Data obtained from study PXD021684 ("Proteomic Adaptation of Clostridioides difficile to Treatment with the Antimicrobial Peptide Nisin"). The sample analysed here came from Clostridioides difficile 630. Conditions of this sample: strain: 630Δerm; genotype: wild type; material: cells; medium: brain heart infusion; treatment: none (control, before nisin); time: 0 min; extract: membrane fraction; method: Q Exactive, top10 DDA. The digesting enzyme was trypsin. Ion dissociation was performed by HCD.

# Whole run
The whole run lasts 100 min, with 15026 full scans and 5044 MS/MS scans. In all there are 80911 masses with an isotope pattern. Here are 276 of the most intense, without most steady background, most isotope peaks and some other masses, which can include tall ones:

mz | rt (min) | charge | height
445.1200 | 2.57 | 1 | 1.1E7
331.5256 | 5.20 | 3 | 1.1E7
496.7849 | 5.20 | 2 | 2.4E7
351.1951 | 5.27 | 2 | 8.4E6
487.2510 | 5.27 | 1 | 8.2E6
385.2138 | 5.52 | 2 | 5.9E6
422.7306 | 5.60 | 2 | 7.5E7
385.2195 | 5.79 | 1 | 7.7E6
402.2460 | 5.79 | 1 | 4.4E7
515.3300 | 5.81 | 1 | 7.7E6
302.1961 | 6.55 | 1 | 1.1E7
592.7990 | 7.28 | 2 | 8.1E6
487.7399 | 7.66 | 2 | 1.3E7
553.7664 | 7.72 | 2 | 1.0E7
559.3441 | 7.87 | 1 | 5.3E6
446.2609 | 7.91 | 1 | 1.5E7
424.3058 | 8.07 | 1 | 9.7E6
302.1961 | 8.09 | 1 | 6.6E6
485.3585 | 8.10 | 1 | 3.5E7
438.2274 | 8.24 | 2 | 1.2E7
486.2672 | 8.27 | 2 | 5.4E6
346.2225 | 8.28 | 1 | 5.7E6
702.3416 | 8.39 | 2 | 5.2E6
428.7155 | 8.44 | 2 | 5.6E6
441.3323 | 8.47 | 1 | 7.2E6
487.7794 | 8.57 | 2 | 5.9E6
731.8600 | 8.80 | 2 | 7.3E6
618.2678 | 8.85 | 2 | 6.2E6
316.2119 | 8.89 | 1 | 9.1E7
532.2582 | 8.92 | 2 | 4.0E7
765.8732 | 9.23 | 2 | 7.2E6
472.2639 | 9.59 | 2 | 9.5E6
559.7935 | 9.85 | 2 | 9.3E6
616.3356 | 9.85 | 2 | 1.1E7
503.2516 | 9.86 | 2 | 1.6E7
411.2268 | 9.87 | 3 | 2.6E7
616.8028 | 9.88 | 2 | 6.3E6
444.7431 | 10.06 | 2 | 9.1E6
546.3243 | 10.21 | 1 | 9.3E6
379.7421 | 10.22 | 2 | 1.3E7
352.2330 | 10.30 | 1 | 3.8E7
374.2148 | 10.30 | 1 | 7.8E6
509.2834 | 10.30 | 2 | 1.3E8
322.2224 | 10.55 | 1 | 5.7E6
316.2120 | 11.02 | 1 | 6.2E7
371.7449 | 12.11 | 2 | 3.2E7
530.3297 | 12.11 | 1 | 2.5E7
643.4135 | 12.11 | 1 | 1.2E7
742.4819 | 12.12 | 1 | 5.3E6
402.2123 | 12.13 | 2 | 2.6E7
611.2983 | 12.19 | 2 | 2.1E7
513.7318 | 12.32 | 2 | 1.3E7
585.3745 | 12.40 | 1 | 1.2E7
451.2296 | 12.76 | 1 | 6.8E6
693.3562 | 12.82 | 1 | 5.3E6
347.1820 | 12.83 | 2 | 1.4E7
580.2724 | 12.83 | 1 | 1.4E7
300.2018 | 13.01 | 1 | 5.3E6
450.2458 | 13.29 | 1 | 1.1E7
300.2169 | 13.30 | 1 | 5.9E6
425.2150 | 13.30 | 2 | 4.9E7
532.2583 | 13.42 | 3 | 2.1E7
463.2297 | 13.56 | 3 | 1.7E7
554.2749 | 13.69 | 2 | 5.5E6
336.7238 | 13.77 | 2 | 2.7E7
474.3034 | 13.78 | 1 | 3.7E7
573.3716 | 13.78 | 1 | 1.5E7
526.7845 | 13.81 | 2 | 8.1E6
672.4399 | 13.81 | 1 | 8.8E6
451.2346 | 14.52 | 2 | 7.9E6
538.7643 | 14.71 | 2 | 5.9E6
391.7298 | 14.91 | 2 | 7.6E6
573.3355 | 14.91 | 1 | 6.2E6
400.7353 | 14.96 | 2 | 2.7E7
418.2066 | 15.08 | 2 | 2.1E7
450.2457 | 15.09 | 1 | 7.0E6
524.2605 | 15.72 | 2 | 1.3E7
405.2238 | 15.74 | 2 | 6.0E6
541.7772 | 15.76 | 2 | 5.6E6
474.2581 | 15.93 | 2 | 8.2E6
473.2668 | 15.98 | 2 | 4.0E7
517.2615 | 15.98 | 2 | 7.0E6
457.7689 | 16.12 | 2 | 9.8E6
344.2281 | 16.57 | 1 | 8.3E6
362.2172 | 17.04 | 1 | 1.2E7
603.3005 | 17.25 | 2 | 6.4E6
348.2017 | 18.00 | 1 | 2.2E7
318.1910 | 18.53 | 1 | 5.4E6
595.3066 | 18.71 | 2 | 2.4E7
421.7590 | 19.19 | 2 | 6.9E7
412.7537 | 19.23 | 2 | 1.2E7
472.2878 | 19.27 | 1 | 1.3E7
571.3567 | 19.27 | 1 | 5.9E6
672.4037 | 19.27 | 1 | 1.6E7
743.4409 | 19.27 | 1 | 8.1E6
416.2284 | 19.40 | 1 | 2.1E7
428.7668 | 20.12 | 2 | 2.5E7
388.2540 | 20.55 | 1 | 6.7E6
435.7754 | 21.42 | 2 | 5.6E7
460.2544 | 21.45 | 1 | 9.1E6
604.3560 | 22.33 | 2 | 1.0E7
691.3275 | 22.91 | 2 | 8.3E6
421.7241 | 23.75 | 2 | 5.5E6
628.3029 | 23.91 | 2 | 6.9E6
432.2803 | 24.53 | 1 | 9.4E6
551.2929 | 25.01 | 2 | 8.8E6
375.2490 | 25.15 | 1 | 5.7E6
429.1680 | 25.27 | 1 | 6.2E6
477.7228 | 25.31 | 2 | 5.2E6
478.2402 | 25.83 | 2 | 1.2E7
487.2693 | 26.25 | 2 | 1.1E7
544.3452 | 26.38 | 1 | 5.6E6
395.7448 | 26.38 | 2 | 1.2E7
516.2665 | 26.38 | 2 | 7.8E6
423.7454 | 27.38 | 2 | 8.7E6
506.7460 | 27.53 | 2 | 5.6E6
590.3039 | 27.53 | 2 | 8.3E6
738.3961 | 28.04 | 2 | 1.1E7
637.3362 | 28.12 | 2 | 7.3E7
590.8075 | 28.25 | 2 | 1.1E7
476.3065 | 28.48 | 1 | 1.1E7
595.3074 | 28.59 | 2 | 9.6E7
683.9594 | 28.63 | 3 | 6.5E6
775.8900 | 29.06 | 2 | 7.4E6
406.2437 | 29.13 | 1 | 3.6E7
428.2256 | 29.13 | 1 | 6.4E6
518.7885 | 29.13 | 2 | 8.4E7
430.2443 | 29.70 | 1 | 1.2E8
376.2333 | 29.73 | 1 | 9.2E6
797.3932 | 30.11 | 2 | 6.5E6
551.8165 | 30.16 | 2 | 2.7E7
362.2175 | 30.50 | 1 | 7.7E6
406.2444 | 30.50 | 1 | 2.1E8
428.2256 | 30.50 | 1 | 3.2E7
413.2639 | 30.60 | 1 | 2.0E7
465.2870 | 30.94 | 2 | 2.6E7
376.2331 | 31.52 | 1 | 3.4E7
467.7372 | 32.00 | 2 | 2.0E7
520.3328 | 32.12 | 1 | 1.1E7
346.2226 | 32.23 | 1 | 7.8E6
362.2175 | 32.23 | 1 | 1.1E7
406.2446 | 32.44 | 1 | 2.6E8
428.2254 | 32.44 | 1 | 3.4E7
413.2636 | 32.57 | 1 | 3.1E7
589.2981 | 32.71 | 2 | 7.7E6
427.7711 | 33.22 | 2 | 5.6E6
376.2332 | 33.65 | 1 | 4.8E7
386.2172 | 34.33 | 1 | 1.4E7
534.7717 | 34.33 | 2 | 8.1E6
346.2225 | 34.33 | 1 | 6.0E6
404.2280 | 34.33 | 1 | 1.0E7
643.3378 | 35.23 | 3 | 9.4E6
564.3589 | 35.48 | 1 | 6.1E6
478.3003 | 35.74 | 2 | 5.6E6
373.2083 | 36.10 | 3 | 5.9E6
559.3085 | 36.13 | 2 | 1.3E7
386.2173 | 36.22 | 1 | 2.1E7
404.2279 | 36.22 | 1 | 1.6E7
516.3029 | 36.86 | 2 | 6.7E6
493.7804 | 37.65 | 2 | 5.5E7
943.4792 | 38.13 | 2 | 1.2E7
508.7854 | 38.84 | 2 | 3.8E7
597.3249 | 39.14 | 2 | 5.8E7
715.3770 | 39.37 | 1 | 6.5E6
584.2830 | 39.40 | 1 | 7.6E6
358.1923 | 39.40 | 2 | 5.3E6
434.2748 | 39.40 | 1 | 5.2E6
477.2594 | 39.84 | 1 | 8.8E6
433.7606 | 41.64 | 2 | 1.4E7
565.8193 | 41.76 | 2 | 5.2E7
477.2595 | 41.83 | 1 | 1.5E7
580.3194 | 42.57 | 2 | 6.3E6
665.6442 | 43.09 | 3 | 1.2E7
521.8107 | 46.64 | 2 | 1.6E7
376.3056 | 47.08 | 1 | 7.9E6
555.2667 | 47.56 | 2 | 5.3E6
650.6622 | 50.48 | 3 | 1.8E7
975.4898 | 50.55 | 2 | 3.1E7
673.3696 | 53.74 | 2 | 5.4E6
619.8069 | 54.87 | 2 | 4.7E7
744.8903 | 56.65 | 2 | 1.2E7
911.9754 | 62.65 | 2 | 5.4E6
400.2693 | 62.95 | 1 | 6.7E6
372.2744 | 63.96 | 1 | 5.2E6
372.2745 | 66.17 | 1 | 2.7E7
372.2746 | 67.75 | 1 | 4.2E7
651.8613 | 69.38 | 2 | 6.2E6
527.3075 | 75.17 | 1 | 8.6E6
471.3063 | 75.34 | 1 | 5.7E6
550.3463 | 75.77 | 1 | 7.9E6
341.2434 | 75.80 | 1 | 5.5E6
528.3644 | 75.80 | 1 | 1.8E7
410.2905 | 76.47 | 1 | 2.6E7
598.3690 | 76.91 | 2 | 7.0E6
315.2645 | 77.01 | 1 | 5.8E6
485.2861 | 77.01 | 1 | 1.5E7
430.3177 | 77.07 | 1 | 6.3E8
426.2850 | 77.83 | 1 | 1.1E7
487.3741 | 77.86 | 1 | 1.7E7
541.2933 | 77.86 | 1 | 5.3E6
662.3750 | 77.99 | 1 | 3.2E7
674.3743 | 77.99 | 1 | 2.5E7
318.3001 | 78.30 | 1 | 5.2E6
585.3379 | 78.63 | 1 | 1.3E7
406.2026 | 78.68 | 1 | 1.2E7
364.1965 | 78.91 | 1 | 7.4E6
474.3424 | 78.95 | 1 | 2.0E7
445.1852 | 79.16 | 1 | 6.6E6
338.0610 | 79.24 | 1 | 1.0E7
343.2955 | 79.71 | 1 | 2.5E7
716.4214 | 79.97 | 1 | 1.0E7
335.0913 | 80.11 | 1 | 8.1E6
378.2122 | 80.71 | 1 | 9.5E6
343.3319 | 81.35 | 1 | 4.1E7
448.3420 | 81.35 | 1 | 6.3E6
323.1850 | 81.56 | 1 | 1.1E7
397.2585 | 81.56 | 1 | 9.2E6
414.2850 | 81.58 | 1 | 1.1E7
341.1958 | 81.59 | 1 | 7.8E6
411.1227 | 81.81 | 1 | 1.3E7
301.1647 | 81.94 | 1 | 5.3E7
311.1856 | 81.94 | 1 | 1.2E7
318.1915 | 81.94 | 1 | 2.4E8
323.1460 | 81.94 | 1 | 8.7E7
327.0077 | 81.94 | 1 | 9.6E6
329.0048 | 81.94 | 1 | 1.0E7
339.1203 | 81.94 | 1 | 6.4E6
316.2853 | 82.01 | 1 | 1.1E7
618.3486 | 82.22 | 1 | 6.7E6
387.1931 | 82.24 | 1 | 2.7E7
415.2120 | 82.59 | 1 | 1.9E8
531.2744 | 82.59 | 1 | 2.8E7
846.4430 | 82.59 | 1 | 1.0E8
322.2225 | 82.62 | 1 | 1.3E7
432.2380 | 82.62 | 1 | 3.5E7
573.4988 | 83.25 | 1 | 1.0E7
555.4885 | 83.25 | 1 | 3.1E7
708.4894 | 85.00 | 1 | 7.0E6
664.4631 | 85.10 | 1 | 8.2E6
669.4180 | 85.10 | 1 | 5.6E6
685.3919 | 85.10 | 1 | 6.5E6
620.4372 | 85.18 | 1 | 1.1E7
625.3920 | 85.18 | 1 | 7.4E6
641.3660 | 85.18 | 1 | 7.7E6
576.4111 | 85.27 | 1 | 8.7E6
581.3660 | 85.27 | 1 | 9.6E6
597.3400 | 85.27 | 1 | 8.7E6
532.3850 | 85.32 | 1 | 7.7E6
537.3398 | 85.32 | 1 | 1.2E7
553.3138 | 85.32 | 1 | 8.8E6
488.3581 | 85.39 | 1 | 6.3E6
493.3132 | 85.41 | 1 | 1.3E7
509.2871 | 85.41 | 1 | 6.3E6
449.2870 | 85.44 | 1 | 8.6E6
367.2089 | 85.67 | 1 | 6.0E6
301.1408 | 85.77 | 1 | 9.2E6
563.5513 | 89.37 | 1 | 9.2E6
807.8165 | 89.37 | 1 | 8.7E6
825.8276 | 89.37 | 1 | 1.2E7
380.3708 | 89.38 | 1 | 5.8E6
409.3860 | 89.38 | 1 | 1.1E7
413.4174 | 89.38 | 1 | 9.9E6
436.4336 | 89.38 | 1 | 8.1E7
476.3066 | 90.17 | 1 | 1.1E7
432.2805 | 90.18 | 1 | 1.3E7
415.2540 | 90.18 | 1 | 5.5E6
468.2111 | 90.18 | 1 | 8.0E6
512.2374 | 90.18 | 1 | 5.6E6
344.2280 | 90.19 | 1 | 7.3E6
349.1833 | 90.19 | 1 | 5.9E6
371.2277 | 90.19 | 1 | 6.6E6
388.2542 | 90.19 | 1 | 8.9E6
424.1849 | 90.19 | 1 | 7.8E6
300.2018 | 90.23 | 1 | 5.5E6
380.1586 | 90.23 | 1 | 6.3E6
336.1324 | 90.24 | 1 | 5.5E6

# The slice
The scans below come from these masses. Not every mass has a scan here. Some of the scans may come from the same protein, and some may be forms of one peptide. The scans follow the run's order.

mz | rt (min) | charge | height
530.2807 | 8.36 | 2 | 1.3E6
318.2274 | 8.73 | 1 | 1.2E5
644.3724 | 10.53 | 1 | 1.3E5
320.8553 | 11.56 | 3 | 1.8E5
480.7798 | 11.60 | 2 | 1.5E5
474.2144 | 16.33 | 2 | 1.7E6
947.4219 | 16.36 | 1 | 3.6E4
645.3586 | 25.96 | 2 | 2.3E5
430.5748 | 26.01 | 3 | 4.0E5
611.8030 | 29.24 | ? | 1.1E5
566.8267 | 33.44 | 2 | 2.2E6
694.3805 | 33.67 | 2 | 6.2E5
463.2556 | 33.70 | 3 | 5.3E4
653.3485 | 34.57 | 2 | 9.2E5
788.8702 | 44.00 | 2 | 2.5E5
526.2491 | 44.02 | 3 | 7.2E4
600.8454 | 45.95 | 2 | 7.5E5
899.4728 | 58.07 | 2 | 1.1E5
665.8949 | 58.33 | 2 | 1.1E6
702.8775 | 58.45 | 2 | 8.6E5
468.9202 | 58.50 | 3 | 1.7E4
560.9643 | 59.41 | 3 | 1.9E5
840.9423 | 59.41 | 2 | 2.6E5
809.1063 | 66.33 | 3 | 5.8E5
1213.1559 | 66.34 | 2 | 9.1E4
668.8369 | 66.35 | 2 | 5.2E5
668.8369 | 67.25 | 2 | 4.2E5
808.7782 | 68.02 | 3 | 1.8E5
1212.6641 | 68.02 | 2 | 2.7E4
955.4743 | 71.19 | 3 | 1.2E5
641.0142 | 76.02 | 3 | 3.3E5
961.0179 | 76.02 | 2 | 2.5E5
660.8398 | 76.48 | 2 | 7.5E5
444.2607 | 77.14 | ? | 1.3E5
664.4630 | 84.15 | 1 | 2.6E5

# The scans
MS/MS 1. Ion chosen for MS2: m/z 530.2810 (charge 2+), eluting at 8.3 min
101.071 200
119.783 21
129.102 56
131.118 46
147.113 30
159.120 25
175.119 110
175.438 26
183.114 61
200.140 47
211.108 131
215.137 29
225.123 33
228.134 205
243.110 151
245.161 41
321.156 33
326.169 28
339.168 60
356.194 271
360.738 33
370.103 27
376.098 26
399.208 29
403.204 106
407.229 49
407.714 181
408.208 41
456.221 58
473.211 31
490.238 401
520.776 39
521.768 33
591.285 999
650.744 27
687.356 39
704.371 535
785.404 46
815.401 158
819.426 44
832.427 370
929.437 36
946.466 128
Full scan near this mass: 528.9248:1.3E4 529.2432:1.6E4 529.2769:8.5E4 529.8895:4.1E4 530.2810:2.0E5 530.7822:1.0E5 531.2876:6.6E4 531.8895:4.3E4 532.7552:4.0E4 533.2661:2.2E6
Candidate: LNQLTSNNR - 0.99
Fragment matches:
- Imm-Q, 101.071
- y1, 175.119
- a2, 200.140
- b2-NH3, 211.108
- int LT, 215.137
- b2, 228.134
- int NQ, 243.110
- b3-NH3, 339.168
- b3, 356.194
- y3, 403.204
- y7-H2O++, 407.714
- y7-NH3++, 408.208
- y4-NH3, 473.211
- y4, 490.238
- prec-NH3++, 521.768
- y5, 591.285
- y6, 704.371
- y7-NH3, 815.401
- y7, 832.427
- y8-NH3, 929.437
- y8, 946.466

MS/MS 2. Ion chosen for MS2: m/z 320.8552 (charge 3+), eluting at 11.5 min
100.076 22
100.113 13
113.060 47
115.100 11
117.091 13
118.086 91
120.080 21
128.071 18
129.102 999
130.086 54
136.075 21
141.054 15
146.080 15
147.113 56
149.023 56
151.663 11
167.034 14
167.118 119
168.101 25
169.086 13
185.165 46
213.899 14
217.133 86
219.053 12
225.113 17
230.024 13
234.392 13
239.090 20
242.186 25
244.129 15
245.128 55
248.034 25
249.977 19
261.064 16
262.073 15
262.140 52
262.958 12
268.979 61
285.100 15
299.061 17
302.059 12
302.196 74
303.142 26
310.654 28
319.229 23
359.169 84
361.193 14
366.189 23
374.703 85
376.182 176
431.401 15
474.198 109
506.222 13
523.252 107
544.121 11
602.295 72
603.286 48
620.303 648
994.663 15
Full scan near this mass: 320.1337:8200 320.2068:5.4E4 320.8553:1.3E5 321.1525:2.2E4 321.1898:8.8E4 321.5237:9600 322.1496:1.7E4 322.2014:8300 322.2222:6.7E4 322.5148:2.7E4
Candidate: VIKPFNDK - 0.99
Fragment matches:
- Imm-F, 120.080
- y1-H2O, 129.102
- y1-NH3, 130.086
- y1, 147.113
- a2, 185.165
- y2-H2O, 244.129
- y2, 262.140
- y5++, 310.654
- int PFN, 359.169
- y6-NH3++, 366.189
- y6++, 374.703
- y3, 376.182
- int PFND, 474.198
- y4-NH3, 506.222
- y4, 523.252
- y5-H2O, 602.295
- y5, 620.303

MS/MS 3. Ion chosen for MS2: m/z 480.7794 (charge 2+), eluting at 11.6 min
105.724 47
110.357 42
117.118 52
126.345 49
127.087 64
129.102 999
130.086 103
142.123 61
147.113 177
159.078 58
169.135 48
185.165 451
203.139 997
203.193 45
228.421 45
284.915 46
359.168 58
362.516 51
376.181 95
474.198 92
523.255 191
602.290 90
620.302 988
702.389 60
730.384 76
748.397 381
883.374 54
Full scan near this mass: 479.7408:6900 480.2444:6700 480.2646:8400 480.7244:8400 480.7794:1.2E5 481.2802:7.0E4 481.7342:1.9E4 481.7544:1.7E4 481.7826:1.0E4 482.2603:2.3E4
The same neutral mass as scan 2, in a different charge state and at about the same time. Recurring here: that scan's y1, y3, y4 and y5.
Candidate: VIKPFNDK - 0.99
Fragment matches:
- y1-H2O, 129.102
- y1-NH3, 130.086
- y1, 147.113
- a2, 185.165
- int PFN, 359.168
- y3, 376.181
- int PFND, 474.198
- y4, 523.255
- y5-H2O, 602.290
- y5, 620.302
- y6-H2O, 730.384
- y6, 748.397

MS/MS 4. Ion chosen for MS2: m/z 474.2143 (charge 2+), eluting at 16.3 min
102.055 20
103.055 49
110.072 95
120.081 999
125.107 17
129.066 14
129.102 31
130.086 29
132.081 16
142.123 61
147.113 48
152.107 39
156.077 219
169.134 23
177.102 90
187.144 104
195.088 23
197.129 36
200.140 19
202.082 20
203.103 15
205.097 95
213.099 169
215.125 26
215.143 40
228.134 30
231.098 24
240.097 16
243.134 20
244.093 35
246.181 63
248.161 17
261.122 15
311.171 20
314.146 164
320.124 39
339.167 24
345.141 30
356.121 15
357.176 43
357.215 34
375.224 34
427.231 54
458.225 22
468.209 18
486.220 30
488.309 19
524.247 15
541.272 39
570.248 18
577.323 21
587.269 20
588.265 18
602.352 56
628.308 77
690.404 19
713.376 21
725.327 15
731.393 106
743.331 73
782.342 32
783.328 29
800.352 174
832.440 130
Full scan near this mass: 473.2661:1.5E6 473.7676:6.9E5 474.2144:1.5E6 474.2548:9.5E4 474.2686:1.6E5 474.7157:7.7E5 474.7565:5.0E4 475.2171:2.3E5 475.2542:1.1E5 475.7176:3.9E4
Candidate: FGDSNLTGH - 0.99
Fragment matches:
- Imm-H, 110.072
- Imm-F, 120.081
- y1, 156.077
- a2, 177.102
- y2-H2O, 195.088
- int NL-CO, 200.140
- int SN, 202.082
- b2, 205.097
- y2, 213.099
- int NL, 228.134
- y3, 314.146
- b3, 320.124
- y4, 427.231
- y5-NH3, 524.247
- y5, 541.272
- y6, 628.308
- y7-H2O, 725.327
- y7, 743.331
- y8-H2O, 782.342
- y8-NH3, 783.328
- y8, 800.352

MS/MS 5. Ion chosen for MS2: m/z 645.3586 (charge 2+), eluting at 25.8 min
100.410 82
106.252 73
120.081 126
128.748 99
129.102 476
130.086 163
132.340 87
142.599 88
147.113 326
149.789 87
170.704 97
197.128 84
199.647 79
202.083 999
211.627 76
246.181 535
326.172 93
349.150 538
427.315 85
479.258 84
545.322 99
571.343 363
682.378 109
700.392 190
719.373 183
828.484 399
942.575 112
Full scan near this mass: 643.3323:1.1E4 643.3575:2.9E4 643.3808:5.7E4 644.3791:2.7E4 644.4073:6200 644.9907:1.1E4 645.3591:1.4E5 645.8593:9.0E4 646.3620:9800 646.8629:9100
Candidate: SNFLKEPVEVK - 0.99
Fragment matches:
- Imm-F, 120.081
- y1-H2O, 129.102
- y1-NH3, 130.086
- y1, 147.113
- int PV, 197.128
- b2, 202.083
- y2, 246.181
- int EPV, 326.172
- b3, 349.150
- y5, 571.343
- y6-H2O, 682.378
- y6, 700.392
- b6, 719.373
- y7, 828.484

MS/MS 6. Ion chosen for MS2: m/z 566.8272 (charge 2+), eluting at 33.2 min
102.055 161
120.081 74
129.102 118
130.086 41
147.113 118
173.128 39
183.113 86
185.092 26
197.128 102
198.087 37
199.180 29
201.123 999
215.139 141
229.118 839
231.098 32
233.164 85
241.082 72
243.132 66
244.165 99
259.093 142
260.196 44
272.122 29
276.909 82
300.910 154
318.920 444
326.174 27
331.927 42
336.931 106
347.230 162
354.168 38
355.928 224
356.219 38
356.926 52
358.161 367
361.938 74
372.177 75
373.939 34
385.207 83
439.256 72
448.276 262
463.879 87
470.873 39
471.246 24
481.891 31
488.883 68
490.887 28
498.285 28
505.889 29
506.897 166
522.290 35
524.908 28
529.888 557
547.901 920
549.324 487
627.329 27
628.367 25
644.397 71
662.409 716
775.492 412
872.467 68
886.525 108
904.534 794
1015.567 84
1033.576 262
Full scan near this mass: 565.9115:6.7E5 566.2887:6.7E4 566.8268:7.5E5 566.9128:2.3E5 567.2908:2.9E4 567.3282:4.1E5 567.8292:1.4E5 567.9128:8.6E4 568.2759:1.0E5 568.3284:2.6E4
Candidate: VEEILTTSLK - 0.99
Fragment matches:
- Imm-E, 102.055
- y1-H2O, 129.102
- y1-NH3, 130.086
- y1, 147.113
- int LT-H2O, 197.128
- a2, 201.123
- int LT, 215.139
- b2, 229.118
- int EE-CO, 231.098
- int EE-H2O, 241.082
- int EI, 243.132
- int EE, 259.093
- y2, 260.196
- y3, 347.230
- int EEI-H2O, 354.168
- int EIL, 356.219
- b3, 358.161
- int EEI, 372.177
- y4, 448.276
- b4, 471.246
- y5, 549.324
- y6-H2O, 644.397
- y6, 662.409
- y7, 775.492
- y8-H2O, 886.525
- y8, 904.534
- y9-H2O, 1015.567
- y9, 1033.576

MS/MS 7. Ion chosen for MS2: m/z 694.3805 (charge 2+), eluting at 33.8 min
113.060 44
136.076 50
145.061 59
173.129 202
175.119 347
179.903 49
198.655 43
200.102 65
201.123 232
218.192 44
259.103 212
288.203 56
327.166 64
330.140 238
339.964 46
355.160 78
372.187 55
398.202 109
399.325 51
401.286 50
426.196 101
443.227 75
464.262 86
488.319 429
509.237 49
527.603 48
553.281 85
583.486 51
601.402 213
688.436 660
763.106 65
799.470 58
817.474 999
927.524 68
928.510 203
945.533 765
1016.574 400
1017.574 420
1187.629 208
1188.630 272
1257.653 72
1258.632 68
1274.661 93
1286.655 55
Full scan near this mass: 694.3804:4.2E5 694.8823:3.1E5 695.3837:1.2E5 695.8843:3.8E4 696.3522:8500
Candidate: LSGNAQESISLIR - 0.99
Fragment matches:
- int SG, 145.061
- a2, 173.129
- y1, 175.119
- int AQ, 200.102
- b2, 201.123
- int SGN, 259.103
- y2, 288.203
- int SGNA, 330.140
- b4-NH3, 355.160
- b4, 372.187
- y3, 401.286
- b5-NH3, 426.196
- b5, 443.227
- y8-H2O++, 464.262
- y4, 488.319
- y5, 601.402
- y6, 688.436
- y7-H2O, 799.470
- y7, 817.474
- y8-H2O, 927.524
- y8-NH3, 928.510
- y8, 945.533
- y9, 1016.574
- y9 M+1, 1017.574
- y11, 1187.629
- y11 M+1, 1188.630
- y12-NH3, 1257.653
- y12, 1274.661

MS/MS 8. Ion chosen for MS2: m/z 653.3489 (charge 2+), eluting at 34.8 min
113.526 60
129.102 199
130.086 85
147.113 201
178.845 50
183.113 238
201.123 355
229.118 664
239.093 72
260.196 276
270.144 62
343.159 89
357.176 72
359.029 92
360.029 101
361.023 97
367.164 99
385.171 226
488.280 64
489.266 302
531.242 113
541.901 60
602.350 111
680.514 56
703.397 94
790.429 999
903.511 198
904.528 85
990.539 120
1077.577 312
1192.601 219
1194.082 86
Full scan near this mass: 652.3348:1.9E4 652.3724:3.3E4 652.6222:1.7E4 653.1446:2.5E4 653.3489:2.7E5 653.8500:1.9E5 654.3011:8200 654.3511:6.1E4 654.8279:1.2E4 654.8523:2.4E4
Candidate: IDSSISTLNDIK - 0.99
Fragment matches:
- y1-H2O, 129.102
- y1-NH3, 130.086
- y1, 147.113
- a2, 201.123
- b2, 229.118
- y2, 260.196
- int LND, 343.159
- b4-H2O, 385.171
- y4, 489.266
- y5, 602.350
- y6, 703.397
- y7, 790.429
- y8, 903.511
- y9, 990.539
- y10, 1077.577
- y11, 1192.601

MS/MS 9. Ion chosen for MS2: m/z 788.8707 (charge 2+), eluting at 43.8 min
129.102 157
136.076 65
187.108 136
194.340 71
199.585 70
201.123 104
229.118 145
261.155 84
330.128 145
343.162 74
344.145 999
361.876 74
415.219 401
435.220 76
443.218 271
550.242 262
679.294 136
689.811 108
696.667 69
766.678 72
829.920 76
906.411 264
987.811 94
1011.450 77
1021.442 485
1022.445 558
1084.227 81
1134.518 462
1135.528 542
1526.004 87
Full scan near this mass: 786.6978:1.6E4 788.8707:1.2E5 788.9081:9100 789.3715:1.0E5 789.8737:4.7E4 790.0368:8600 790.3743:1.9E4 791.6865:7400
Candidate: LDDVIDNLEDSSNK - 0.99
Fragment matches:
- y1-H2O, 129.102
- a2, 201.123
- b2, 229.118
- y2, 261.155
- int DDV, 330.128
- int IDN, 343.162
- b3, 344.145
- a4, 415.219
- y4, 435.220
- b4, 443.218
- y5, 550.242
- y6, 679.294
- y8, 906.411
- y9, 1021.442
- y9 M+1, 1022.445
- y10, 1134.518
- y10 M+1, 1135.528

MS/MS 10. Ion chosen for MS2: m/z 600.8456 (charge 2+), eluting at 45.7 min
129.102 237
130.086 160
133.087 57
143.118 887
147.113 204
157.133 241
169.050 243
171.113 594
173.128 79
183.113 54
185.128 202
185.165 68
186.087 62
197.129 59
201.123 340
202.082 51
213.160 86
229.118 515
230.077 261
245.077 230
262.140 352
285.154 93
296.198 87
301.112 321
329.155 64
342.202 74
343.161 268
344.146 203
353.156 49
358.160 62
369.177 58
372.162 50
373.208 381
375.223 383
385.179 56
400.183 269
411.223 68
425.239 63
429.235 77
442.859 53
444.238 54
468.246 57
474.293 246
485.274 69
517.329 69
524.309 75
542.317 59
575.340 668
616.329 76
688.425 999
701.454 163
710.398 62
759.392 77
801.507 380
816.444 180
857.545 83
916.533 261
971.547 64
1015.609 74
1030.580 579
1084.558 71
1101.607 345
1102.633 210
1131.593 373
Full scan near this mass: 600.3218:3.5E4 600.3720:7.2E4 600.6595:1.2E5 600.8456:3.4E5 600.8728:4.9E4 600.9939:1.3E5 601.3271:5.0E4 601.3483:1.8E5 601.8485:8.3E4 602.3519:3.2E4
Candidate: VANDIITVLDK - 0.99
Fragment matches:
- y1-H2O, 129.102
- y1-NH3, 130.086
- a2, 143.118
- y1, 147.113
- b2, 171.113
- int TV-CO, 173.128
- int TV-H2O, 183.113
- int VL-CO, 185.165
- int AN, 186.087
- int TV, 201.123
- int ND-CO, 202.082
- int VL, 213.160
- int ND, 230.077
- y2, 262.140
- b3, 285.154
- int AND, 301.112
- int DII, 342.202
- int NDI, 343.161
- y3, 375.223
- b4, 400.183
- int TVLD, 429.235
- y4, 474.293
- y5, 575.340
- y6, 688.425
- y7, 801.507
- y8, 916.533
- y9, 1030.580
- y10, 1101.607
Probably mixed in: IDEVLVSDISIKDPEK, 3+, precursor 600.66. Ions: b2 229.118, b3 358.160, y3 373.208, y5 616.329, y7 816.444, y10 1131.593

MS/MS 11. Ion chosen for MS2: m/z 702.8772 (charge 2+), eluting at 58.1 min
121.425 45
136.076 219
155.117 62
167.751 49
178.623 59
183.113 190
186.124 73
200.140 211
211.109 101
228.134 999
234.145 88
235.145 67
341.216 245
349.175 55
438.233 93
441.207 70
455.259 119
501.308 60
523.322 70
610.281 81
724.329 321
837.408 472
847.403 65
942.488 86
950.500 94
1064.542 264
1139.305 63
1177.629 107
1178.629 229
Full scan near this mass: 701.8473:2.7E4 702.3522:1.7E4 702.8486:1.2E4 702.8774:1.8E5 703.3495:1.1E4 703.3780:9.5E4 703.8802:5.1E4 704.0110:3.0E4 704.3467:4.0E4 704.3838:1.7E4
Candidate: INLNILNNFDSK - 0.99
Fragment matches:
- a2, 200.140
- b2-NH3, 211.109
- b2, 228.134
- y2, 234.145
- b3, 341.216
- y3, 349.175
- b4-NH3, 438.233
- b4, 455.259
- y5, 610.281
- y6, 724.329
- y7, 837.408
- y8, 950.500
- y9, 1064.542
- y10, 1177.629

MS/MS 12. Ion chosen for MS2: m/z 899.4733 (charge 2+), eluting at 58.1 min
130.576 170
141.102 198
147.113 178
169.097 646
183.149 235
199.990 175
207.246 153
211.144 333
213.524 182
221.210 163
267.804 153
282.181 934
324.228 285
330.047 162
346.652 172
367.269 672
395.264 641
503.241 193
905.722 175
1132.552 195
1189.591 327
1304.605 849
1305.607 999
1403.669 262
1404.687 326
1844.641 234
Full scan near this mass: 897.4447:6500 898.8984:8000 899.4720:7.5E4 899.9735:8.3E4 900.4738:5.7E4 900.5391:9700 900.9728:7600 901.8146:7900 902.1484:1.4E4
Candidate: no peptide assigned

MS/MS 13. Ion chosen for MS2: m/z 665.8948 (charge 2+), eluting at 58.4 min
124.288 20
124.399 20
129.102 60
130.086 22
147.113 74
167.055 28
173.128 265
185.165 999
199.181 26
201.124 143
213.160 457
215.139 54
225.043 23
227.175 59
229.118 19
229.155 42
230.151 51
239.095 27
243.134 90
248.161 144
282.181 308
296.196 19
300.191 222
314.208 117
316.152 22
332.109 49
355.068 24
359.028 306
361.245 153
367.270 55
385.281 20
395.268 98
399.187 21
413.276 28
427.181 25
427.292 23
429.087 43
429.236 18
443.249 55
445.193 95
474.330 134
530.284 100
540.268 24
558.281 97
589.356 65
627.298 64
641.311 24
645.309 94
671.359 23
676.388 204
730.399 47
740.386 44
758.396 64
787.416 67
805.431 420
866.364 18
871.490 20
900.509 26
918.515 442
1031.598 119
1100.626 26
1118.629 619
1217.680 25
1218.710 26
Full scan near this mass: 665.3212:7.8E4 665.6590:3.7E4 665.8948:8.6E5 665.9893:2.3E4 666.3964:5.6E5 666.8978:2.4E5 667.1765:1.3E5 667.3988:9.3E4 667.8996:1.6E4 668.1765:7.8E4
Candidate: LVSLLESDILTK - 0.99
Fragment matches:
- y1-H2O, 129.102
- y1-NH3, 130.086
- y1, 147.113
- int SL-CO, 173.128
- a2, 185.165
- int LL-CO, 199.181
- int SL, 201.124
- b2, 213.160
- int LT, 215.139
- int LL, 227.175
- int DI, 229.118
- y2-H2O, 230.151
- int LE, 243.134
- y2, 248.161
- b3-H2O, 282.181
- int SLL-H2O, 296.196
- b3, 300.191
- int SLL, 314.208
- int SDI, 316.152
- int ESD, 332.109
- y3, 361.245
- a4, 385.281
- b4-H2O, 395.268
- b4, 413.276
- int SDIL, 429.236
- int SLLE, 443.249
- int LESD, 445.193
- y4, 474.330
- y5, 589.356
- y6, 676.388
- y7-H2O, 787.416
- y7, 805.431
- y8-H2O, 900.509
- y8, 918.515
- y9, 1031.598
- y10-H2O, 1100.626
- y10, 1118.629

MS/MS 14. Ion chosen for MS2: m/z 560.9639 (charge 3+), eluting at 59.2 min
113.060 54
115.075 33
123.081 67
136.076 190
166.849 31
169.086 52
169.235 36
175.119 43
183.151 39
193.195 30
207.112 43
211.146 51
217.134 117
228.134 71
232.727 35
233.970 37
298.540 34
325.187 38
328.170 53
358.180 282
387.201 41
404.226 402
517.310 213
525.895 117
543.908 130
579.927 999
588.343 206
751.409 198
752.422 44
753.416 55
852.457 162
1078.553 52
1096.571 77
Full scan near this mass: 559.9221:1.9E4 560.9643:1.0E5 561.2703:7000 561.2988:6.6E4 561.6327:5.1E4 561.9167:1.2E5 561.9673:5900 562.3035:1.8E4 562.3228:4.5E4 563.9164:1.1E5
Candidate: INPIM[+15.9949]PFTYAIGATR - 0.99
Fragment matches:
- Imm-Y, 136.076
- y1, 175.119
- int PI-CO, 183.151
- int PI, 211.146
- b2, 228.134
- b3, 325.187
- int PIM[+15.9949], 358.180
- y4-NH3, 387.201
- y4, 404.226
- y5, 517.310
- y6, 588.343
- y7, 751.409
- y8, 852.457
- y10-H2O, 1078.553
- y10, 1096.571

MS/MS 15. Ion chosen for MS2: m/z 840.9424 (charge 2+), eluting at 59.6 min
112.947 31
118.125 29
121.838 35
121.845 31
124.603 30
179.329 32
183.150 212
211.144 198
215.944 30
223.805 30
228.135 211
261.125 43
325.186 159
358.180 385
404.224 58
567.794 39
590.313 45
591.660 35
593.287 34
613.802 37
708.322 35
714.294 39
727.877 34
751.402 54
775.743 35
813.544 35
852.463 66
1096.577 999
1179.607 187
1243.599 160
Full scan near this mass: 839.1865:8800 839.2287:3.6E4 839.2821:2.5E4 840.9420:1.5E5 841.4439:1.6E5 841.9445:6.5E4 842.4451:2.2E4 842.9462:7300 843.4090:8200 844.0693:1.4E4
The same neutral mass as scan 14, in a different charge state and at about the same time. The peaks in common include scan 14's b2, b3, y4, y7, y8 and y10.
Candidate: INPIM[+15.9949]PFTYAIGATR - 0.99
Fragment matches:
- int PI-CO, 183.150
- int PI, 211.144
- b2, 228.135
- int IM[+15.9949], 261.125
- b3, 325.186
- int PIM[+15.9949], 358.180
- y4, 404.224
- y11-NH3++, 613.802
- y7, 751.402
- y8, 852.463
- y10, 1096.577
- y11-CH4SO, 1179.607
- y11, 1243.599

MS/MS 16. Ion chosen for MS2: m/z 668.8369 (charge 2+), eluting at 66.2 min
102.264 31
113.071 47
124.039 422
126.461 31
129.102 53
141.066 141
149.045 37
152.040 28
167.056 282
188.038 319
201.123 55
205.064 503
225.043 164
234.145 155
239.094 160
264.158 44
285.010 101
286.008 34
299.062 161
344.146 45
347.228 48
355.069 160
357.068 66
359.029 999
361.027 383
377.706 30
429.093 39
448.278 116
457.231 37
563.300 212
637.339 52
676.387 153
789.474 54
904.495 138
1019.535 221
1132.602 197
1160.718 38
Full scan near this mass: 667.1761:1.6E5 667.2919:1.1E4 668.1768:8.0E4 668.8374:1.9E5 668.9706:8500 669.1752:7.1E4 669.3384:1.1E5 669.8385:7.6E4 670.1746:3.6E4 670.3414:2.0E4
Candidate: GM[+15.9949]LDDLIDTLSK - 0.99
Fragment matches:
- y1-H2O, 129.102
- b2-CH4SO, 141.066
- b2, 205.064
- y2, 234.145
- int LDD, 344.146
- y3, 347.228
- y4, 448.278
- int LDDL, 457.231
- y5, 563.300
- y6, 676.387
- y7, 789.474
- y8, 904.495
- y9, 1019.535
- y10, 1132.602

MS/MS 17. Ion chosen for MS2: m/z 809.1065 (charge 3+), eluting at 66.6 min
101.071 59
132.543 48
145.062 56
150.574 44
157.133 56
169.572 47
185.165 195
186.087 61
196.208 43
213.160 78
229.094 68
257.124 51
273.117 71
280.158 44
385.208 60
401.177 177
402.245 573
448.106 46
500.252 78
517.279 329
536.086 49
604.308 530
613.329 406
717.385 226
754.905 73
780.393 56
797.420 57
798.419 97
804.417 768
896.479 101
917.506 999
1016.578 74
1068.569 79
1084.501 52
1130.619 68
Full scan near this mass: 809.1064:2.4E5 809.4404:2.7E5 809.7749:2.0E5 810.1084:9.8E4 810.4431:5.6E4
Candidate: VISGQQPSISALNNVLSLSN[+0.9840]GIGR - 0.99
Fragment matches:
- Imm-Q, 101.071
- int SG, 145.062
- a2, 185.165
- int GQ, 186.087
- b2, 213.160
- int NN, 229.094
- int QQ, 257.124
- int SGQ, 273.117
- int PSIS, 385.208
- int SGQQ, 401.177
- y4, 402.245
- y5-NH3, 500.252
- y5, 517.279
- y6, 604.308
- b6, 613.329
- y7, 717.385
- b8-NH3, 780.393
- b8, 797.420
- y8, 804.417
- y9, 917.506
- y10, 1016.578
- b11, 1068.569
- y11, 1130.619

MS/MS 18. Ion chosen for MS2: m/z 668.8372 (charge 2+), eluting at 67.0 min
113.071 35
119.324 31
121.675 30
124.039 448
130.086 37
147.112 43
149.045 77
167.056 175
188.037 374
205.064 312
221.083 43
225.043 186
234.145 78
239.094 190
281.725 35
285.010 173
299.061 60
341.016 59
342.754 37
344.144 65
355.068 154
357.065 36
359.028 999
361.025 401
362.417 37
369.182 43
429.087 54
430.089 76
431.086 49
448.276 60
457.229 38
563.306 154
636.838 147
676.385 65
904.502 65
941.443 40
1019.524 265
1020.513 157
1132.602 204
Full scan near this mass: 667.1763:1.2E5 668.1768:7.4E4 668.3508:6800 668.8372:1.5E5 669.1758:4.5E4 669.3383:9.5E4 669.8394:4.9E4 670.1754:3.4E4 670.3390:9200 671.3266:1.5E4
The same precursor as scan 16. The peaks in common include that scan's b2, y2, y4, y5, y6, y8, y9 and y10.
Candidate: GM[+15.9949]LDDLIDTLSK - 0.99
Fragment matches:
- y1-NH3, 130.086
- y1, 147.112
- b2, 205.064
- y2, 234.145
- int LDD, 344.144
- y4, 448.276
- int LDDL, 457.229
- y5, 563.306
- prec-CH4SO++, 636.838
- y6, 676.385
- y8, 904.502
- y9, 1019.524
- y10, 1132.602

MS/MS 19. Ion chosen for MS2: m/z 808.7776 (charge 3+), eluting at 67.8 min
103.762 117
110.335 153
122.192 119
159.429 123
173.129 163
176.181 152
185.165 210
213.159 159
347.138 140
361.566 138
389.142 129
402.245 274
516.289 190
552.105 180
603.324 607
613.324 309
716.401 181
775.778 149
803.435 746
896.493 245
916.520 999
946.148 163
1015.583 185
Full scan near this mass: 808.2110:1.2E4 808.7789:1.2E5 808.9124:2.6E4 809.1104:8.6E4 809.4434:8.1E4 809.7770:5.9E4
Against scan 17, the neutral mass is about 0.99 Da lighter. Shared peaks include scan 17's b2, b6 and y4. Shifted by that mass: that scan's y5 to 516.289, y6 to 603.324, y7 to 716.401, y8 to 803.435, y9 to 916.520.
Candidate: VISGQQPSISALNNVLSLSNGIGR - 0.90
Fragment matches:
- a2, 185.165
- b2, 213.159
- y4, 402.245
- y5, 516.289
- y6, 603.324
- b6, 613.324
- y7, 716.401
- y8, 803.435
- y9, 916.520
- y10, 1015.583

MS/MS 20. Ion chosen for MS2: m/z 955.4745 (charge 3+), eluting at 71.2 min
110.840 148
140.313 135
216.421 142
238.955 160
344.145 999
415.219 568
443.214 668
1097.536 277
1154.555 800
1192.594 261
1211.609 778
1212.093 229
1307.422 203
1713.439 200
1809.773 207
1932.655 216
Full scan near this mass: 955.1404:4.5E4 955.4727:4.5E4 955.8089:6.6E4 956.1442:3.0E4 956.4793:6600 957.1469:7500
Candidate: LDDVIDNLEDSSNKIDSSISTLNDIK as its M+1 isotope - 0.60
Fragment matches:
- b3, 344.145
- a4, 415.219
- b4, 443.214
- y21++, 1154.555
- y11, 1192.594

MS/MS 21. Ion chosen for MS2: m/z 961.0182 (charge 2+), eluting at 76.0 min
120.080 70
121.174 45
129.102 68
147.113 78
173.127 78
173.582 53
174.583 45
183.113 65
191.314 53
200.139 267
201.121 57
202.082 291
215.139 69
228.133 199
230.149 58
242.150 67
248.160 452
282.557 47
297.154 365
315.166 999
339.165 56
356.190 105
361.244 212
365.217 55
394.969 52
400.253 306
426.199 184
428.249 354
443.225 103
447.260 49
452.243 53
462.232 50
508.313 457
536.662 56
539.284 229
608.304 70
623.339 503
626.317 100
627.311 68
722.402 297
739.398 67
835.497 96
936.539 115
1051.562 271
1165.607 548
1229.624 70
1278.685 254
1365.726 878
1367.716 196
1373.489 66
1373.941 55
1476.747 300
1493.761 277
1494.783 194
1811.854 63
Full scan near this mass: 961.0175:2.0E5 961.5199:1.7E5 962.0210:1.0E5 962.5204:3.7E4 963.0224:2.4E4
Candidate: LSNLQSLNDTLVDFLTK - 0.99
Fragment matches:
- Imm-F, 120.080
- y1-H2O, 129.102
- y1, 147.113
- a2, 173.127
- b2-H2O, 183.113
- int NL-CO, 200.139
- b2, 201.121
- int SN, 202.082
- int TL, 215.139
- int NL, 228.133
- y2-H2O, 230.149
- int LQ, 242.150
- y2, 248.160
- b3-H2O, 297.154
- b3, 315.166
- int NLQ, 356.190
- y3, 361.244
- a4, 400.253
- b4, 428.249
- int SNLQ, 443.225
- y4, 508.313
- b5-NH3, 539.284
- y5, 623.339
- b6-NH3, 626.317
- y6, 722.402
- b7-NH3, 739.398
- y7, 835.497
- y8, 936.539
- y9, 1051.562
- y10, 1165.607
- y11, 1278.685
- y12, 1365.726
- y13-NH3, 1476.747

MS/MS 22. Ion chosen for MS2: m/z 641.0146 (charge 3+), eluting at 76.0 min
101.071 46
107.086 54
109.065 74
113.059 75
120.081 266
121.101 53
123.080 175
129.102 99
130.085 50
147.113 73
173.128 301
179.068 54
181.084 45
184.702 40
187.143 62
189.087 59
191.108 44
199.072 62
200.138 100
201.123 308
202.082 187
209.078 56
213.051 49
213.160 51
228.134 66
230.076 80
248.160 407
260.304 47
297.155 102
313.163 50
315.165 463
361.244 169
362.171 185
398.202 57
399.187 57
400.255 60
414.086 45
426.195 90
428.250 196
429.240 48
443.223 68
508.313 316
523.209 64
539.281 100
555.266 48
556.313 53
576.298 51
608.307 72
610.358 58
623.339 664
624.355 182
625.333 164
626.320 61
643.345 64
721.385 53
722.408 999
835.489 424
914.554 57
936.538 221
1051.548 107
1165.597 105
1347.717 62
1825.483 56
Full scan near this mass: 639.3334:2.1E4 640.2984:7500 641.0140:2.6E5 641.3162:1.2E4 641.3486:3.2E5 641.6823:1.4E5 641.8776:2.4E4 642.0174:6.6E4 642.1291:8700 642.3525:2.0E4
The same neutral mass as scan 21, in a different charge state and at about the same time. Shared peaks include that scan's y2, y3, y4, y5, y6, y7, y8 and y10.
Candidate: LSNLQSLNDTLVDFLTK - 0.99
Fragment matches:
- Imm-Q, 101.071
- Imm-F, 120.081
- y1-H2O, 129.102
- y1-NH3, 130.085
- y1, 147.113
- a2, 173.128
- int NL-CO, 200.138
- b2, 201.123
- int SN, 202.082
- int LV, 213.160
- int NL, 228.134
- int ND, 230.076
- y2, 248.160
- b3-H2O, 297.155
- b3, 315.165
- y3, 361.244
- int VDF, 362.171
- a4, 400.255
- b4, 428.250
- int SNLQ, 443.223
- y4, 508.313
- b5-NH3, 539.281
- b5, 556.313
- y5, 623.339
- b6-H2O, 625.333
- b6-NH3, 626.320
- b6, 643.345
- y6, 722.408
- y7, 835.489
- y8, 936.538
- y10, 1165.597
- y12-H2O, 1347.717

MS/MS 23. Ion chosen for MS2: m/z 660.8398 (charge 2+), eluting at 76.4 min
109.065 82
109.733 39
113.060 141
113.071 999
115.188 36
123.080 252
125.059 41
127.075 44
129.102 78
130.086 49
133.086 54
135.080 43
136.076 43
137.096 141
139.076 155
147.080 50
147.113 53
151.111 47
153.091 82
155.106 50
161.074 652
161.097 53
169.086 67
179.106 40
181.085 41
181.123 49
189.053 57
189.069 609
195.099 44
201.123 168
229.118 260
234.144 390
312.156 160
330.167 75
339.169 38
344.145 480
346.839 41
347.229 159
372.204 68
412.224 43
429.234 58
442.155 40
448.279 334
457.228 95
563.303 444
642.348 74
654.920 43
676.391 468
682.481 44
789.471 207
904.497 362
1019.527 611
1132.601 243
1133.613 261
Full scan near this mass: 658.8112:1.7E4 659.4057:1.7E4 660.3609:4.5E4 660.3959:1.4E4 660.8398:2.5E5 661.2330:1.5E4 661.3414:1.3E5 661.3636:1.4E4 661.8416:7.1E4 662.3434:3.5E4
Against scan 16, this peptide measures about 15.99 Da lighter. Shared peaks include that scan's y3, y4, y5, y6, y7, y8, y9 and y10. Shifted by that mass: scan 16's b2 to 189.069.
Candidate: GMLDDLIDTLSK - 0.99
Fragment matches:
- y1-H2O, 129.102
- y1-NH3, 130.086
- y1, 147.113
- a2, 161.074
- b2, 189.069
- int LS, 201.123
- int LD, 229.118
- y2, 234.144
- int IDT-H2O, 312.156
- int IDT, 330.167
- int LDD, 344.145
- y3, 347.229
- y4, 448.279
- int LDDL, 457.228
- y5, 563.303
- y6, 676.391
- y7, 789.471
- y8, 904.497
- y9, 1019.527
- y10, 1132.601
- y10 M+1, 1133.613

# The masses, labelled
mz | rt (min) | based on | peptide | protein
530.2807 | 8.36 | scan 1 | LNQLTSNNR | Membrane protein (Q18BZ0)
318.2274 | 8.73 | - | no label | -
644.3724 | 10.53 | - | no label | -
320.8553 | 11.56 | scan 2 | VIKPFNDK | Membrane protein (Q18BZ0)
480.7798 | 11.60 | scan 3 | VIKPFNDK | Membrane protein (Q18BZ0)
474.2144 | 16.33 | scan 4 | FGDSNLTGH | Membrane protein (Q18BZ0)
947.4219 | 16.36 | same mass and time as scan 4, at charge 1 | FGDSNLTGH | Membrane protein (Q18BZ0)
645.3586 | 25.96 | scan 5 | SNFLKEPVEVK | Membrane protein (Q18BZ0)
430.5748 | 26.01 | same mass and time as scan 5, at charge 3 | SNFLKEPVEVK | Membrane protein (Q18BZ0)
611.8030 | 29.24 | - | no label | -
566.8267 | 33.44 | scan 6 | VEEILTTSLK | Membrane protein (Q18BZ0)
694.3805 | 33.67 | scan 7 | LSGNAQESISLIR | Membrane protein (Q18BZ0)
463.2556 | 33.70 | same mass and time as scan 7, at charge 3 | LSGNAQESISLIR | Membrane protein (Q18BZ0)
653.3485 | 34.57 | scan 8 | IDSSISTLNDIK | Membrane protein (Q18BZ0)
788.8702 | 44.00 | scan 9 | LDDVIDNLEDSSNK | Membrane protein (Q18BZ0)
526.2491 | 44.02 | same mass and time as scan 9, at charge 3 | LDDVIDNLEDSSNK | Membrane protein (Q18BZ0)
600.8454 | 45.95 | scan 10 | VANDIITVLDK | Membrane protein (Q18BZ0)
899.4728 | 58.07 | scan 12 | no label | -
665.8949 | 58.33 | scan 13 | LVSLLESDILTK | Membrane protein (Q18BZ0)
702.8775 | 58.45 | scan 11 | INLNILNNFDSK | Membrane protein (Q18BZ0)
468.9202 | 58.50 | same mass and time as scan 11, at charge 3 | INLNILNNFDSK | Membrane protein (Q18BZ0)
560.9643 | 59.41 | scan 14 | INPIM[+15.9949]PFTYAIGATR | Membrane protein (Q18BZ0)
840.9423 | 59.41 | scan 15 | INPIM[+15.9949]PFTYAIGATR | Membrane protein (Q18BZ0)
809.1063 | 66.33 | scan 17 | VISGQQPSISALNNVLSLSN[+0.9840]GIGR | Membrane protein (Q18BZ0)
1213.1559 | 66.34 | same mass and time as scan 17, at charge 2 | VISGQQPSISALNNVLSLSN[+0.9840]GIGR | Membrane protein (Q18BZ0)
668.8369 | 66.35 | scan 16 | GM[+15.9949]LDDLIDTLSK | Membrane protein (Q18BZ0)
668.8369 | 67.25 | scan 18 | GM[+15.9949]LDDLIDTLSK | Membrane protein (Q18BZ0)
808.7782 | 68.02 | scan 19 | VISGQQPSISALNNVLSLSNGIGR | Membrane protein (Q18BZ0)
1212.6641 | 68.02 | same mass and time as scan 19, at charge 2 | VISGQQPSISALNNVLSLSNGIGR | Membrane protein (Q18BZ0)
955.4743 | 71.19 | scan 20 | LDDVIDNLEDSSNKIDSSISTLNDIK as its M+1 isotope (uncertain) | Membrane protein (Q18BZ0), if the peptide is right
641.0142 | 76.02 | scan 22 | LSNLQSLNDTLVDFLTK | Membrane protein (Q18BZ0)
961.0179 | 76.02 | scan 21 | LSNLQSLNDTLVDFLTK | Membrane protein (Q18BZ0)
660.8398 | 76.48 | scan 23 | GMLDDLIDTLSK | Membrane protein (Q18BZ0)
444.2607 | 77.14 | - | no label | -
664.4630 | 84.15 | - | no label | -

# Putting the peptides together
- Scans 1, 2, 3, 4, 5, 6, 7, 8, 9, 10, 11, 13, 14, 15, 16, 17, 18, 19, 21, 22 and 23: 15 peptides of Membrane protein (CD630_14710, Q18BZ0). These scans cover residues 334-385, 388-423, 438-448, 456-478, 486-497, 507-529, 670-684 and 723-739 of its 739 residues. Scan 20 may belong here too.